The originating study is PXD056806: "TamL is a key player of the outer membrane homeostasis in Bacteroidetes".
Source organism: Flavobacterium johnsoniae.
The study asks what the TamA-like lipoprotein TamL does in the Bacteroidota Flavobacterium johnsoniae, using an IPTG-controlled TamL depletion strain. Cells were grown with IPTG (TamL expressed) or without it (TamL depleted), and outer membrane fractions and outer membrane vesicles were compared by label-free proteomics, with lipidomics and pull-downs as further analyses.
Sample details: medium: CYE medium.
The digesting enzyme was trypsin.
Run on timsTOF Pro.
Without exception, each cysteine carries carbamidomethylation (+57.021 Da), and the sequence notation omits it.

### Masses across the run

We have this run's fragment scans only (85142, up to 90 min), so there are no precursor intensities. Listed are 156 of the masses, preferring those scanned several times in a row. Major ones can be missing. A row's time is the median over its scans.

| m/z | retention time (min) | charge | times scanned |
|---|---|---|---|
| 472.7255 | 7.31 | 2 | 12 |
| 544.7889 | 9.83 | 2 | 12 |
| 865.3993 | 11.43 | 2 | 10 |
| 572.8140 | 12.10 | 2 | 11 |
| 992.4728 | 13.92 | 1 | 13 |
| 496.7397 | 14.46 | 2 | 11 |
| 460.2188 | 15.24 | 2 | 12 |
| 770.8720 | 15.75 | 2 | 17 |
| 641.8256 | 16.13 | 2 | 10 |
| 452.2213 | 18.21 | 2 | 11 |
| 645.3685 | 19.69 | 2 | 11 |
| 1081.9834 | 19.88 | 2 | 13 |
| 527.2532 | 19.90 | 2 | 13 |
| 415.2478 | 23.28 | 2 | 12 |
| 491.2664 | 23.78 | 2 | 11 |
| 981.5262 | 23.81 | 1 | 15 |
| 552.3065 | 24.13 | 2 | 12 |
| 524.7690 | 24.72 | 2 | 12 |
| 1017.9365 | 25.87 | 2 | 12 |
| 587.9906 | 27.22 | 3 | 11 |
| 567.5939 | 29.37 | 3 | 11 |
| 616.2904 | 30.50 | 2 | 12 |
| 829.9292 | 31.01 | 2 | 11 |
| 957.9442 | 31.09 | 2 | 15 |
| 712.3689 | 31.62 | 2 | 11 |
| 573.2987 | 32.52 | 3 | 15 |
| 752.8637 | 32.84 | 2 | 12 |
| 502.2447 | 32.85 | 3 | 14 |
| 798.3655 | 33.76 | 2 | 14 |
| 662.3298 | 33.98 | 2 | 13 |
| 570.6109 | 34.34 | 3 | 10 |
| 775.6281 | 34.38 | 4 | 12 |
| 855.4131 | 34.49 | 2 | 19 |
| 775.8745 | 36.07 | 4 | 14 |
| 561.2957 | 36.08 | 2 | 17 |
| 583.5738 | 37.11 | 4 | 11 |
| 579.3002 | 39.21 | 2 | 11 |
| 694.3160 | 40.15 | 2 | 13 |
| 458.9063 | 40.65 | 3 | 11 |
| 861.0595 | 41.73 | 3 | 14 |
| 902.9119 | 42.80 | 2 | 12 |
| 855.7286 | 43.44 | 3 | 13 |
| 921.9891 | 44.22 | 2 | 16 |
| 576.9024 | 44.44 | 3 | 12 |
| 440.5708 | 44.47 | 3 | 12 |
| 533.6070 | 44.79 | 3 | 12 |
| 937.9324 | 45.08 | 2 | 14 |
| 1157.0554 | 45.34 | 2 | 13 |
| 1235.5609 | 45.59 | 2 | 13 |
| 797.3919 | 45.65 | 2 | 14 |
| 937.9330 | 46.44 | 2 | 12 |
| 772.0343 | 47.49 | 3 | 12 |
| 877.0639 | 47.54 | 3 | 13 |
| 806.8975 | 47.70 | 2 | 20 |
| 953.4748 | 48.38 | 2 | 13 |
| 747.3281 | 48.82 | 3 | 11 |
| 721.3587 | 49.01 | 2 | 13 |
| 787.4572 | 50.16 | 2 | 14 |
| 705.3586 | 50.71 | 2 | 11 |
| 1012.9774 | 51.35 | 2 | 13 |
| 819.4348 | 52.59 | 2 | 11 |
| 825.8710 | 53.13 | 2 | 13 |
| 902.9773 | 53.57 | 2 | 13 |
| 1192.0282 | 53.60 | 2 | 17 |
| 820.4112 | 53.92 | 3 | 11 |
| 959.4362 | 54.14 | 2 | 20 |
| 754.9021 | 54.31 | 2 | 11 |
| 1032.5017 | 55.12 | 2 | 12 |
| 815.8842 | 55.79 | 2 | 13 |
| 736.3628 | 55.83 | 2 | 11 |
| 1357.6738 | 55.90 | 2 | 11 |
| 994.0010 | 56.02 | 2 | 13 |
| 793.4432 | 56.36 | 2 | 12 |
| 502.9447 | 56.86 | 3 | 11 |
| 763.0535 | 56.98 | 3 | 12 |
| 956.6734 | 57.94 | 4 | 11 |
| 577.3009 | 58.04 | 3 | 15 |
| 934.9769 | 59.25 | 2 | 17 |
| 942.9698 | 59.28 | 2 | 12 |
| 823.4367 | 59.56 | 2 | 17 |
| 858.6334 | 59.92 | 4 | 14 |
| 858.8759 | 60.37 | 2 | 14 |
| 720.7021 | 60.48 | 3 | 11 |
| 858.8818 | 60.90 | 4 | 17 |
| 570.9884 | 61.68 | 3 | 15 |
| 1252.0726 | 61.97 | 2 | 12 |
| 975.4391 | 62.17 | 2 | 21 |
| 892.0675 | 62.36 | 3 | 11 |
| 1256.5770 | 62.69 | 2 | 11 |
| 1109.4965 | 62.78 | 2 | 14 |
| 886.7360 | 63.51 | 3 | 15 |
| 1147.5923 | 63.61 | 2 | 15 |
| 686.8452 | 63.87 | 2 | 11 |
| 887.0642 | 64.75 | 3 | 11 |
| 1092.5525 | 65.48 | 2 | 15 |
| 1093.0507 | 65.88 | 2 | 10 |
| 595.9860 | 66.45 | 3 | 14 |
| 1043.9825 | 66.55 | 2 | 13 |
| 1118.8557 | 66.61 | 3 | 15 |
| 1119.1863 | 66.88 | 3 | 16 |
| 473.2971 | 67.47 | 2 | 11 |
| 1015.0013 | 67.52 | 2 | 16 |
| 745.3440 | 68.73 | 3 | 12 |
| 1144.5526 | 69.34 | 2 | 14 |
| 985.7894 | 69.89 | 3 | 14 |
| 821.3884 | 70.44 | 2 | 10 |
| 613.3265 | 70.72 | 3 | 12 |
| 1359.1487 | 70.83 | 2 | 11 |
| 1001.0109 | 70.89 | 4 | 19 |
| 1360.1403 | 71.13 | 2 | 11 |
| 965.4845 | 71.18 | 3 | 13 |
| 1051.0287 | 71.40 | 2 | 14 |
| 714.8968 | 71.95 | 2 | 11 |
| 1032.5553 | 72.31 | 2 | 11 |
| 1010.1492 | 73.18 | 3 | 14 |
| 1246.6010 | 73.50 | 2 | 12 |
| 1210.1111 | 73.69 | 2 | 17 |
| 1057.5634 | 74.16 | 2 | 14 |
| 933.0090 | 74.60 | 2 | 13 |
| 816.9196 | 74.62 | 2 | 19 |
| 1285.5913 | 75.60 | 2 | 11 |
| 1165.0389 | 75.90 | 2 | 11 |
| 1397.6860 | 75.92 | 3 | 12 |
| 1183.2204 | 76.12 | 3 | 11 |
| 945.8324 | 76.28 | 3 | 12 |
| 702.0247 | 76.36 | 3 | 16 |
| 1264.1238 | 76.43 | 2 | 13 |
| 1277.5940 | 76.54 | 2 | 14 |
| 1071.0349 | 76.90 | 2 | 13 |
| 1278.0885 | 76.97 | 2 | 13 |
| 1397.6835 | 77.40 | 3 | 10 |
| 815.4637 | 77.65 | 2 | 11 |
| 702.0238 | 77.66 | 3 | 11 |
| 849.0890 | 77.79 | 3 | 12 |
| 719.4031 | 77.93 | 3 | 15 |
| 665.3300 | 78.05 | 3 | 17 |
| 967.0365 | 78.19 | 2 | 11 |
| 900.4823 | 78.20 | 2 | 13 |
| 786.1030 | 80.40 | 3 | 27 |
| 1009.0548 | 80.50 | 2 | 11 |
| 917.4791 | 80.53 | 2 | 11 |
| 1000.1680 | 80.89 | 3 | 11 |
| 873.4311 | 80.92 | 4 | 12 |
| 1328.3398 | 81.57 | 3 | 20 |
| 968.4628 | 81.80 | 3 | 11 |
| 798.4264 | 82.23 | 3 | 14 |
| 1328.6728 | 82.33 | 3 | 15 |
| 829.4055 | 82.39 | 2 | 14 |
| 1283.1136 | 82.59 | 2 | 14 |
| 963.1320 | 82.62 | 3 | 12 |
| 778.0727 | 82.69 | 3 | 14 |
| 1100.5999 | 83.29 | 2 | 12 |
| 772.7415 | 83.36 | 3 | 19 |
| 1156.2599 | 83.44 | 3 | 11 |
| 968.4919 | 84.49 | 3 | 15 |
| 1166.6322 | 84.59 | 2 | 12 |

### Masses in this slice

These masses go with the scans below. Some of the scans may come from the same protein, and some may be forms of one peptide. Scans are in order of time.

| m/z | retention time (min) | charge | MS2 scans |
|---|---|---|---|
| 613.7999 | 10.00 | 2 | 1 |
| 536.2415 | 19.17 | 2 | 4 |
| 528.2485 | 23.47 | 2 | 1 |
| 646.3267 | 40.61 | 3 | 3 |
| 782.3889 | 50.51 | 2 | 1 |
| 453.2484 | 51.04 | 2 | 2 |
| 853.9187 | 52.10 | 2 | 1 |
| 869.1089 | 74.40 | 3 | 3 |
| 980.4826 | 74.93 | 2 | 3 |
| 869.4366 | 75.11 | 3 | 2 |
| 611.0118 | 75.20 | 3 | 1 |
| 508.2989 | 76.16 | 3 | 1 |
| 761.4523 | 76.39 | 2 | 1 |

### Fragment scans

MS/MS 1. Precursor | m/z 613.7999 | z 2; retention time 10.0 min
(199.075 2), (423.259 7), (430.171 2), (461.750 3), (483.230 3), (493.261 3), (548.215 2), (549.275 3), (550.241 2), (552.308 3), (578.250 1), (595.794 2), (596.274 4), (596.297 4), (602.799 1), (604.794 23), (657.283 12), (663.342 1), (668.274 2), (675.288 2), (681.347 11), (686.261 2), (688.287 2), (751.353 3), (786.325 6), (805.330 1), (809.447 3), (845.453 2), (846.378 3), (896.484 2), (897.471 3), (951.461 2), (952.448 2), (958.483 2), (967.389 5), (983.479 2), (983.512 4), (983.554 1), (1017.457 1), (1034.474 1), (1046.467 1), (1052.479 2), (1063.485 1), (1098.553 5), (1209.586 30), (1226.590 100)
Candidate peptides:
  ENSSKEEYLK | 99%
From: Phosphohexomutase (Fjoh_0266, A5FNC2)
What each peak is:
| m/z | ion |
|---|---|
| 423.259 | y3 |
| 552.308 | y4 |
| 681.347 | y5 |
| 809.447 | y6 |
| 896.484 | y7 |
| 983.512 | y8 |
| 549.275 | y9++ |
| 675.288 | b6 |
| 967.389 | b8 |
| 663.342 | y5-H2O |
| 657.283 | b6-H2O |
| 786.325 | b7-H2O |
| 604.794 | prec-H2O++ |
| 1226.590 | prec |

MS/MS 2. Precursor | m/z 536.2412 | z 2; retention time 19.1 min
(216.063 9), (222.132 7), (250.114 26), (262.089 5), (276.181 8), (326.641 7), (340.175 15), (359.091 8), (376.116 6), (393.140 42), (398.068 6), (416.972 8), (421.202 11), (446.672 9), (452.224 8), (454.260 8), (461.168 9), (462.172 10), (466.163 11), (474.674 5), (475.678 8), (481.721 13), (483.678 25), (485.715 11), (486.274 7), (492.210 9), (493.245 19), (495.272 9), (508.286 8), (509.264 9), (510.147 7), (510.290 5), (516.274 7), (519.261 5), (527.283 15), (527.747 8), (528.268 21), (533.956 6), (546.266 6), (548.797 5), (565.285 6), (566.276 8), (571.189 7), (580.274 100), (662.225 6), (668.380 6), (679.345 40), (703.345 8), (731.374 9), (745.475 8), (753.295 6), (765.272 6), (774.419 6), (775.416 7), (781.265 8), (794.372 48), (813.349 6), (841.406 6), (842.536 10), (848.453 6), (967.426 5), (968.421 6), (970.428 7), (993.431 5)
Candidate peptides:
  NYDVSGAM[+15.9949]AK | 90%
From: Cyclohex-1-ene-1-carbonyl-CoA dehydrogenase (SAMN05444388_103441, A0A1M5LF86)
What each peak is:
| m/z | ion |
|---|---|
| 493.245 | y5 |
| 580.274 | y6 |
| 679.345 | y7 |
| 340.175 | y7++ |
| 794.372 | y8 |
| 393.140 | b3 |
| 492.210 | b4 |
| 516.274 | y6-CH4SO |
| 376.116 | b3-NH3 |

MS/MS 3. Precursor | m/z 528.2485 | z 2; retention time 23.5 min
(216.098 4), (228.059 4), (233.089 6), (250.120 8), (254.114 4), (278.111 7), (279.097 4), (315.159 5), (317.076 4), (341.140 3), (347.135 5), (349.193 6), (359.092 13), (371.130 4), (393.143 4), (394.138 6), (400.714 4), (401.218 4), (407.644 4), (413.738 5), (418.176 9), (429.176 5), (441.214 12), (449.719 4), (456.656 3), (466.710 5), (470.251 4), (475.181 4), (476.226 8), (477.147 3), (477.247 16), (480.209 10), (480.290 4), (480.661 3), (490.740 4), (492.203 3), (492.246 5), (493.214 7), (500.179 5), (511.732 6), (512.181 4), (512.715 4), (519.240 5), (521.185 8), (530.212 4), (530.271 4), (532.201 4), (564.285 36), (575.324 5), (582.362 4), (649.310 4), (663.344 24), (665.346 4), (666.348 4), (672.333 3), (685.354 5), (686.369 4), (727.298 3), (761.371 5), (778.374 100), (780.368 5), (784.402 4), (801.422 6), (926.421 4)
Compared with scan 2, this peptide measures about 15.99 Da lighter. The peaks in common include that scan's b3 and b4. Shifted by that mass: that scan's y6 to 564.285, y7 to 663.344, y8 to 778.374.
Candidate peptides:
  NYDVSGAMAK | 99%
From: Cyclohex-1-ene-1-carbonyl-CoA dehydrogenase (SAMN05444388_103441, A0A1M5LF86)
What each peak is:
| m/z | ion |
|---|---|
| 349.193 | y3 |
| 477.247 | y5 |
| 564.285 | y6 |
| 663.344 | y7 |
| 778.374 | y8 |
| 278.111 | b2 |
| 393.143 | b3 |
| 492.203 | b4 |
| 475.181 | b4-NH3 |
| 250.120 | a2 |
| 519.240 | prec-H2O++ |
| 216.098 | internal-SGA |
| 279.097 | internal-YD |
| 347.135 | internal-SGAM |

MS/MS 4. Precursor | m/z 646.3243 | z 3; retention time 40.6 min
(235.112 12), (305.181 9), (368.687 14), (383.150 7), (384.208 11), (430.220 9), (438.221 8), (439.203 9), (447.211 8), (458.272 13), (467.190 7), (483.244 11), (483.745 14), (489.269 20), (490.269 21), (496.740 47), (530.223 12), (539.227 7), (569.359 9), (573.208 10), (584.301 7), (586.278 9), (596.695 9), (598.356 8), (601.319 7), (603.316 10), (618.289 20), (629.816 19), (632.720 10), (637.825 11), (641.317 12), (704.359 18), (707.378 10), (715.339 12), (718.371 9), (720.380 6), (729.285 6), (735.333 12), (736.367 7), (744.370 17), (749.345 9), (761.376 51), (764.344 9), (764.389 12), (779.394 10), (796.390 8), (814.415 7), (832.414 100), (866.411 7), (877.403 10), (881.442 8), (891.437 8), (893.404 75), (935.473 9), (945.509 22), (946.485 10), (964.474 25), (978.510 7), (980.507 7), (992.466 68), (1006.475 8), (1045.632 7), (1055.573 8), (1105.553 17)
Candidate peptides:
  ASSKQDFEVLAGTNPSASK | 99%
From: DUF4861 domain-containing protein (SAMN05444388_11263, A0A1M5TVU9)
What each peak is:
| m/z | ion |
|---|---|
| 305.181 | y3 |
| 489.269 | y5 |
| 603.316 | y6 |
| 704.359 | y7 |
| 761.376 | y8 |
| 832.414 | y9 |
| 945.509 | y10 |
| 718.371 | y14++ |
| 764.344 | b7 |
| 893.404 | b8 |
| 447.211 | b8++ |
| 992.466 | b9 |
| 496.740 | b9++ |
| 1105.553 | b10 |
| 586.278 | y6-NH3 |
| 814.415 | y9-H2O |
| 881.442 | y17-NH3++ |
| 764.389 | b15-H2O++ |
| 736.367 | a7 |
| 964.474 | a9 |

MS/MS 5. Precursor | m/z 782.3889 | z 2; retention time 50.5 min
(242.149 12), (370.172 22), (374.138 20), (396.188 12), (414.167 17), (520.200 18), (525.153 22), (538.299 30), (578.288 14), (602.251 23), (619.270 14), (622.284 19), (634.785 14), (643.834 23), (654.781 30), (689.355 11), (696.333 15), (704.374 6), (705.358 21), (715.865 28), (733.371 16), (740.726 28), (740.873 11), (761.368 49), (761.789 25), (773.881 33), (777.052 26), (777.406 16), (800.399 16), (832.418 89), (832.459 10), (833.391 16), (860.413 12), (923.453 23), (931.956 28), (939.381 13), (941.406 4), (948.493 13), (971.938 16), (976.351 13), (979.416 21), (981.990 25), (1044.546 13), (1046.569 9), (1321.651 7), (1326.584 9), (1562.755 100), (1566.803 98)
Relative to scan 4, the neutral mass is about 373.19 Da lighter. Recurring here: that scan's y8 and y9. Shifted by that mass: scan 4's b9 to 619.270 (b5 here).
Candidate peptides:
  QDFEVLAGTNPSASK | 90%
From: DUF4861 domain-containing protein (SAMN05444388_11263, A0A1M5TVU9)
What each peak is:
| m/z | ion |
|---|---|
| 761.368 | y8 |
| 832.418 | y9 |
| 520.200 | b4 |
| 619.270 | b5 |
| 860.413 | b8 |
| 374.138 | b3-NH3 |
| 602.251 | b5-NH3 |
| 773.881 | prec-NH3++ |
| 242.149 | internal-LAG |
| 370.172 | internal-GTNP |

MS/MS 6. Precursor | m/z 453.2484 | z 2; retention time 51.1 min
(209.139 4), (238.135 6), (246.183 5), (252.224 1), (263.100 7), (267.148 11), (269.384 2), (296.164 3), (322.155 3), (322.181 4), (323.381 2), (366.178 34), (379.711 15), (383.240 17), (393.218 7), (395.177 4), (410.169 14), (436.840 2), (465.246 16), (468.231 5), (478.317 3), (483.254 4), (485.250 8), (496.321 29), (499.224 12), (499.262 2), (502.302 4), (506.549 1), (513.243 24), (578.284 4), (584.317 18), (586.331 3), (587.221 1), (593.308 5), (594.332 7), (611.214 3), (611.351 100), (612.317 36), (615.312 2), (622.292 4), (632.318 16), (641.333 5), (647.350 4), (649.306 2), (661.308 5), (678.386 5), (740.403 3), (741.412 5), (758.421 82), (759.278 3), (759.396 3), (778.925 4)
Candidate peptides:
  FFDLHVK | 99%
From: Starvation-inducible DNA-binding protein (SAMN05444388_102322, A0A1M5J1B0)
What each peak is:
| m/z | ion |
|---|---|
| 246.183 | y2 |
| 383.240 | y3 |
| 496.321 | y4 |
| 611.351 | y5 |
| 758.421 | y6 |
| 379.711 | y6++ |
| 410.169 | b3 |
| 759.396 | b6 |
| 478.317 | y4-H2O |
| 594.332 | y5-NH3 |
| 740.403 | y6-H2O |
| 267.148 | a2 |
| 263.100 | internal-FD |
| 366.178 | internal-DLH |
| 465.246 | internal-DLHV |
| 513.243 | internal-FDLH |

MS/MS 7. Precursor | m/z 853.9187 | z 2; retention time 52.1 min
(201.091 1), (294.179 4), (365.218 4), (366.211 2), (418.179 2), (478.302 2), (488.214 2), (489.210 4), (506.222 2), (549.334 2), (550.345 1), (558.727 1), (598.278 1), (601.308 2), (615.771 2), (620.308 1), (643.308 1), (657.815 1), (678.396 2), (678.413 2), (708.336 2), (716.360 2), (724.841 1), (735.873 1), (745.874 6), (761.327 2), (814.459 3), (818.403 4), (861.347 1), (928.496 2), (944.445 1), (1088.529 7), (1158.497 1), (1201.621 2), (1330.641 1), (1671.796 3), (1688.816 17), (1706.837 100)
Candidate peptides:
  AFGTEICNHQAIAFK | 99%
From: Cyclohex-1-ene-1-carbonyl-CoA dehydrogenase (SAMN05444388_103441, A0A1M5LF86)
What each peak is:
| m/z | ion |
|---|---|
| 294.179 | y2 |
| 365.218 | y3 |
| 478.302 | y4 |
| 549.334 | y5 |
| 814.459 | y7 |
| 928.496 | y8 |
| 1088.529 | y9 |
| 1201.621 | y10 |
| 601.308 | y10++ |
| 1330.641 | y11 |
| 716.360 | y12++ |
| 818.403 | y14++ |
| 506.222 | b5 |
| 1158.497 | b10 |
| 735.873 | y13-H2O++ |
| 488.214 | b5-H2O |
| 761.327 | b7-H2O |
| 1706.837 | prec |

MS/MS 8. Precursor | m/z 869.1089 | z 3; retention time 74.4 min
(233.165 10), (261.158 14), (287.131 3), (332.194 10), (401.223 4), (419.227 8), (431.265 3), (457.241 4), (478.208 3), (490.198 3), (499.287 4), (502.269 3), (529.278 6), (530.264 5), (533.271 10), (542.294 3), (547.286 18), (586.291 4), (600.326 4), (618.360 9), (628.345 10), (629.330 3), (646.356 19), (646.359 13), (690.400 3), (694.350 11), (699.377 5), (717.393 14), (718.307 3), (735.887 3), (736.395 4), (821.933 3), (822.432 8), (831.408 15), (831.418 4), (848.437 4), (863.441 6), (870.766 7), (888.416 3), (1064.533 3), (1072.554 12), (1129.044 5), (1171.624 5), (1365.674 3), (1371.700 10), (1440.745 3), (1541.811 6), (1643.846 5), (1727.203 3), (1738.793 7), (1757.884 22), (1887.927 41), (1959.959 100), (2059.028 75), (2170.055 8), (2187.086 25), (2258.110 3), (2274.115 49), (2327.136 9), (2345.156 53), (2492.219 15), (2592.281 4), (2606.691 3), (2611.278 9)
Candidate peptides:
  LFASQVAMDTAVEAVQIHGGNGYVK | 99%
From: Cyclohex-1-ene-1-carbonyl-CoA dehydrogenase (SAMN05444388_103441, A0A1M5LF86)
What each peak is:
| m/z | ion |
|---|---|
| 694.350 | y7 |
| 831.408 | y8 |
| 1072.554 | y10 |
| 1171.624 | y11 |
| 1371.700 | y13 |
| 735.887 | y14++ |
| 1541.811 | y15 |
| 821.933 | y16++ |
| 1757.884 | y17 |
| 1959.959 | y19 |
| 2059.028 | y20 |
| 2187.086 | y21 |
| 2274.115 | y22 |
| 2345.156 | y23 |
| 2492.219 | y24 |
| 261.158 | b2 |
| 332.194 | b3 |
| 419.227 | b4 |
| 547.286 | b5 |
| 646.356 | b6 |
| 717.393 | b7 |
| 848.437 | b8 |
| 2170.055 | y21-NH3 |
| 1129.044 | y22-NH3++ |
| 2327.136 | y23-H2O |
| 401.223 | b4-H2O |
| 529.278 | b5-H2O |
| 530.264 | b5-NH3 |
| 628.345 | b6-H2O |
| 629.330 | b6-NH3 |
| 699.377 | b7-H2O |
| 233.165 | a2 |
| 618.360 | a6 |
| 863.441 | prec-NH3+++ |
| 736.395 | y14++ M+1 |

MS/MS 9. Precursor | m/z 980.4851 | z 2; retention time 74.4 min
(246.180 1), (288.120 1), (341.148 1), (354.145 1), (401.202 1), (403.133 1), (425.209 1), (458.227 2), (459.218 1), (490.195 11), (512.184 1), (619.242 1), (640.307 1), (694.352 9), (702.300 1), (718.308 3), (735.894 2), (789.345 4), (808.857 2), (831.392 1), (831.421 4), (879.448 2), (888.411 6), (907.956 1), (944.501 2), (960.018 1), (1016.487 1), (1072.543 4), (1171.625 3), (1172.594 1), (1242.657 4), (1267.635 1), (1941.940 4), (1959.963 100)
Relative to scan 8, this peptide measures about 645.35 Da lighter. The peaks in common include that scan's y7, y8, y10, y11 and y14++.
Candidate peptides:
  AMDTAVEAVQIHGGNGYVK | 99%
From: Cyclohex-1-ene-1-carbonyl-CoA dehydrogenase (SAMN05444388_103441, A0A1M5LF86)
What each peak is:
| m/z | ion |
|---|---|
| 246.180 | y2 |
| 694.352 | y7 |
| 831.421 | y8 |
| 944.501 | y9 |
| 1072.543 | y10 |
| 1171.625 | y11 |
| 1242.657 | y12 |
| 735.894 | y14++ |
| 879.448 | y17++ |
| 490.195 | b5 |
| 718.308 | b7 |
| 789.345 | b8 |
| 888.411 | b9 |
| 1016.487 | b10 |
| 1959.963 | prec |
| 288.120 | internal-DTA |
| 401.202 | internal-TAVE |

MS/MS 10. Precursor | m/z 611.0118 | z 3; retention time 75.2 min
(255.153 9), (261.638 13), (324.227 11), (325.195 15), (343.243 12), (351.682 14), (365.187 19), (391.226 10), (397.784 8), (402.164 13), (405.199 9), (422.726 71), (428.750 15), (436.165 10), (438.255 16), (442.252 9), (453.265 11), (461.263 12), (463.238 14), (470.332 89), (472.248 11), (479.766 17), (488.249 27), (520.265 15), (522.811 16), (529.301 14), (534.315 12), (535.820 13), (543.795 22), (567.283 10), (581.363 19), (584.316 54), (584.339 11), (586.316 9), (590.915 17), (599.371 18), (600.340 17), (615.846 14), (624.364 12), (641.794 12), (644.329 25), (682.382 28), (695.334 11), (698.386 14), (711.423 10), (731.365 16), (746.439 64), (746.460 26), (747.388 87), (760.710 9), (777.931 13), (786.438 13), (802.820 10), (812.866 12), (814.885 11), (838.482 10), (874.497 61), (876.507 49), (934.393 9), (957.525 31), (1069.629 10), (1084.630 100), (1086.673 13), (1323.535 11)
Candidate peptides:
  MKPNLYPLQFEPILK | 99%
From: Phosphohexomutase (Fjoh_0266, A5FNC2)
What each peak is:
| m/z | ion |
|---|---|
| 470.332 | y4 |
| 599.371 | y5 |
| 746.439 | y6 |
| 874.497 | y7 |
| 1084.630 | y9 |
| 786.438 | y13++ |
| 584.316 | b5 |
| 747.388 | b6 |
| 422.726 | b7++ |
| 957.525 | b8 |
| 581.363 | y5-H2O |
| 428.750 | y7-H2O++ |
| 534.315 | y9-NH3++ |
| 615.846 | y10-NH3++ |
| 777.931 | y13-NH3++ |
| 567.283 | b5-NH3 |
| 365.187 | b6-H2O++ |
| 324.227 | internal-PIL |
| 453.265 | internal-EPIL |
| 488.249 | internal-PNLY |
| 698.386 | internal-PNLYPL |

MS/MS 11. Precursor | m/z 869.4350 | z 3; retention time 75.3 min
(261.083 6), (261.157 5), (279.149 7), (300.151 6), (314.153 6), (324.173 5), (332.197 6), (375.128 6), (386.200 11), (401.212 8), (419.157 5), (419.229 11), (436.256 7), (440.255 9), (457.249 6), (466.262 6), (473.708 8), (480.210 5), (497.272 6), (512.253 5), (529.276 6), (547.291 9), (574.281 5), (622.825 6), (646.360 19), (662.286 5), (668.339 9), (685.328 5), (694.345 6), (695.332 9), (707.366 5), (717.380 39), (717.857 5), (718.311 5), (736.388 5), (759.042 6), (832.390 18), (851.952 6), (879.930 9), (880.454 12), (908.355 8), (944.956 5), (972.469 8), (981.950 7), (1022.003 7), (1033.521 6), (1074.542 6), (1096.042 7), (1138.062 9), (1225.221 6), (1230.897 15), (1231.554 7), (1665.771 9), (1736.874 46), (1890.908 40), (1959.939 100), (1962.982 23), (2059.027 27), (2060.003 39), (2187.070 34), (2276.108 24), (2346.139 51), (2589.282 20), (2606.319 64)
Against scan 8, the neutral mass is about 0.98 Da heavier. Recurring here: scan 8's b2, b3, b4, b5, b6 and b7. Moved by the same mass, divided by the ion's charge: scan 8's y7 to 695.332, y8 to 832.390, y14++ to 736.388, y20 to 2060.003, y23 to 2346.139.
Candidate peptides:
  LFASQVAMDTAVEAVQIHGGN[+0.9840]GYVK | 85%
From: Cyclohex-1-ene-1-carbonyl-CoA dehydrogenase (SAMN05444388_103441, A0A1M5LF86)
What each peak is:
| m/z | ion |
|---|---|
| 466.262 | y4 |
| 695.332 | y7 |
| 832.390 | y8 |
| 736.388 | y14++ |
| 879.930 | y17++ |
| 2060.003 | y20 |
| 1138.062 | y22++ |
| 759.042 | y22+++ |
| 2346.139 | y23 |
| 261.157 | b2 |
| 332.197 | b3 |
| 419.229 | b4 |
| 547.291 | b5 |
| 646.360 | b6 |
| 717.380 | b7 |
| 972.469 | y19-NH3++ |
| 1022.003 | y20-NH3++ |
| 401.212 | b4-H2O |
| 529.276 | b5-H2O |
| 386.200 | internal-ASQV |
| 419.157 | internal-AMDT |

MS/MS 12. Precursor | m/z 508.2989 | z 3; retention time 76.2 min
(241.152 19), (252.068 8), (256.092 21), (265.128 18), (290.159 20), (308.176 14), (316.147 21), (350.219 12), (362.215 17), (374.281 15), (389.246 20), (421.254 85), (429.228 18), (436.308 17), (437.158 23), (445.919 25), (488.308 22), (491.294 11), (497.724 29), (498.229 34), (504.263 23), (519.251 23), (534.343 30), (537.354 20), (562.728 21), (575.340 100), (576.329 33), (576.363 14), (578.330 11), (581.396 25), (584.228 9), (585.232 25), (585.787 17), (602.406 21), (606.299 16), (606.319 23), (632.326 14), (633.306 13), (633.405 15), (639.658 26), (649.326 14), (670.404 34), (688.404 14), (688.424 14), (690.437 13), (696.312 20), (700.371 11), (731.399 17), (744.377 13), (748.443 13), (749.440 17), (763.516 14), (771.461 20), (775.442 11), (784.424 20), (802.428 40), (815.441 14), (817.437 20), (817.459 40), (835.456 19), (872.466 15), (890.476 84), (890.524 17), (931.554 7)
Candidate peptides:
  AVHLIVN[+0.9840]SLSDLLK | 99%
From: Starvation-inducible DNA-binding protein (SAMN05444388_102322, A0A1M5J1B0)
What each peak is:
| m/z | ion |
|---|---|
| 488.308 | y4 |
| 575.340 | y5 |
| 688.424 | y6 |
| 775.442 | y7 |
| 890.476 | y8 |
| 308.176 | b3 |
| 421.254 | b4 |
| 534.343 | b5 |
| 633.405 | b6 |
| 748.443 | b7 |
| 835.456 | b8 |
| 670.404 | y6-H2O |
| 872.466 | y8-H2O |
| 290.159 | b3-H2O |
| 731.399 | b7-NH3 |
| 817.459 | b8-H2O |
| 350.219 | internal-VHL |

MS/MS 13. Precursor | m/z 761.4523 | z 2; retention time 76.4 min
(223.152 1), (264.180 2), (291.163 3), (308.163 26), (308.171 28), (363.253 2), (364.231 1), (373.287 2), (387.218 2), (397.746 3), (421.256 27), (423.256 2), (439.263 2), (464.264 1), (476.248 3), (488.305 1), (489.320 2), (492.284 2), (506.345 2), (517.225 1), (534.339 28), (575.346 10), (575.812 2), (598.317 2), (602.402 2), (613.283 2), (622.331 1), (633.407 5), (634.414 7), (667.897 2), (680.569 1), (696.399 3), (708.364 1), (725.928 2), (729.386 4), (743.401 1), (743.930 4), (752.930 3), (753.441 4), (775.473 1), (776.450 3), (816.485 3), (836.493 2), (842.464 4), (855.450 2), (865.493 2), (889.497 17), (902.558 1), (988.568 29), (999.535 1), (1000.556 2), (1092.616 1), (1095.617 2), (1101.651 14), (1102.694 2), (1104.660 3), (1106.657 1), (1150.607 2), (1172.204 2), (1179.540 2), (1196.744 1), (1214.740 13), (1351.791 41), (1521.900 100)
Compared with scan 12, this peptide measures about 0.98 Da lighter. Shared peaks include that scan's b3, b4, b5, b6, y4 and y5. Moved by the same mass: scan 12's y8 to 889.497.
Candidate peptides:
  AVHLIVNSLSDLLK | 99%
From: Starvation-inducible DNA-binding protein (SAMN05444388_102322, A0A1M5J1B0)
What each peak is:
| m/z | ion |
|---|---|
| 373.287 | y3 |
| 488.305 | y4 |
| 575.346 | y5 |
| 889.497 | y8 |
| 988.568 | y9 |
| 1101.651 | y10 |
| 1214.740 | y11 |
| 1351.791 | y12 |
| 725.928 | y13++ |
| 308.171 | b3 |
| 421.256 | b4 |
| 534.339 | b5 |
| 633.407 | b6 |
| 506.345 | a5 |
| 752.930 | prec-NH3++ |
| 1521.900 | prec |
| 364.231 | internal-HLI |

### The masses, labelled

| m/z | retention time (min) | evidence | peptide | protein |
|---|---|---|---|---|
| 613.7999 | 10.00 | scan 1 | ENSSKEEYLK | Phosphohexomutase (A5FNC2) |
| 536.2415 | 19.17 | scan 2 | NYDVSGAM[+15.9949]AK | Cyclohex-1-ene-1-carbonyl-CoA dehydrogenase (A0A1M5LF86) |
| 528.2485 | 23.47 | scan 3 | NYDVSGAMAK | Cyclohex-1-ene-1-carbonyl-CoA dehydrogenase (A0A1M5LF86) |
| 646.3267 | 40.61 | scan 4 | ASSKQDFEVLAGTNPSASK | DUF4861 domain-containing protein (A0A1M5TVU9) |
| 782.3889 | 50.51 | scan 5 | QDFEVLAGTNPSASK | DUF4861 domain-containing protein (A0A1M5TVU9) |
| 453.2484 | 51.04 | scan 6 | FFDLHVK | Starvation-inducible DNA-binding protein (A0A1M5J1B0) |
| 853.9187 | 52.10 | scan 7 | AFGTEICNHQAIAFK | Cyclohex-1-ene-1-carbonyl-CoA dehydrogenase (A0A1M5LF86) |
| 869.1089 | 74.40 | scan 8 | LFASQVAMDTAVEAVQIHGGNGYVK | Cyclohex-1-ene-1-carbonyl-CoA dehydrogenase (A0A1M5LF86) |
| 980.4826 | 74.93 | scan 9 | AMDTAVEAVQIHGGNGYVK | Cyclohex-1-ene-1-carbonyl-CoA dehydrogenase (A0A1M5LF86) |
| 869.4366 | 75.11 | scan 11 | LFASQVAMDTAVEAVQIHGGN[+0.9840]GYVK | Cyclohex-1-ene-1-carbonyl-CoA dehydrogenase (A0A1M5LF86) |
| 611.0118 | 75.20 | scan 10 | MKPNLYPLQFEPILK | Phosphohexomutase (A5FNC2) |
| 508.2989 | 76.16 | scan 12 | AVHLIVN[+0.9840]SLSDLLK | Starvation-inducible DNA-binding protein (A0A1M5J1B0) |
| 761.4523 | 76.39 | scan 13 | AVHLIVNSLSDLLK | Starvation-inducible DNA-binding protein (A0A1M5J1B0) |

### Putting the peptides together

- Scans 1 and 10: 2 peptides of Phosphohexomutase (Fjoh_0266, A5FNC2). These scans cover residues 1-15 and 141-150 of its 322 residues.
- Scans 2, 3, 7, 8, 9 and 11: 4 peptides of Cyclohex-1-ene-1-carbonyl-CoA dehydrogenase (SAMN05444388_103441, A0A1M5LF86). These scans cover residues 270-284 and 311-345 of its 380 residues.
- Scans 4 and 5: 2 peptides of DUF4861 domain-containing protein (SAMN05444388_11263, A0A1M5TVU9). These scans cover residues 92-110 of its 389 residues.
- Scans 6, 12 and 13: 2 peptides of Starvation-inducible DNA-binding protein (SAMN05444388_102322, A0A1M5J1B0). These scans cover residues 46-52 and 103-116 of its 159 residues.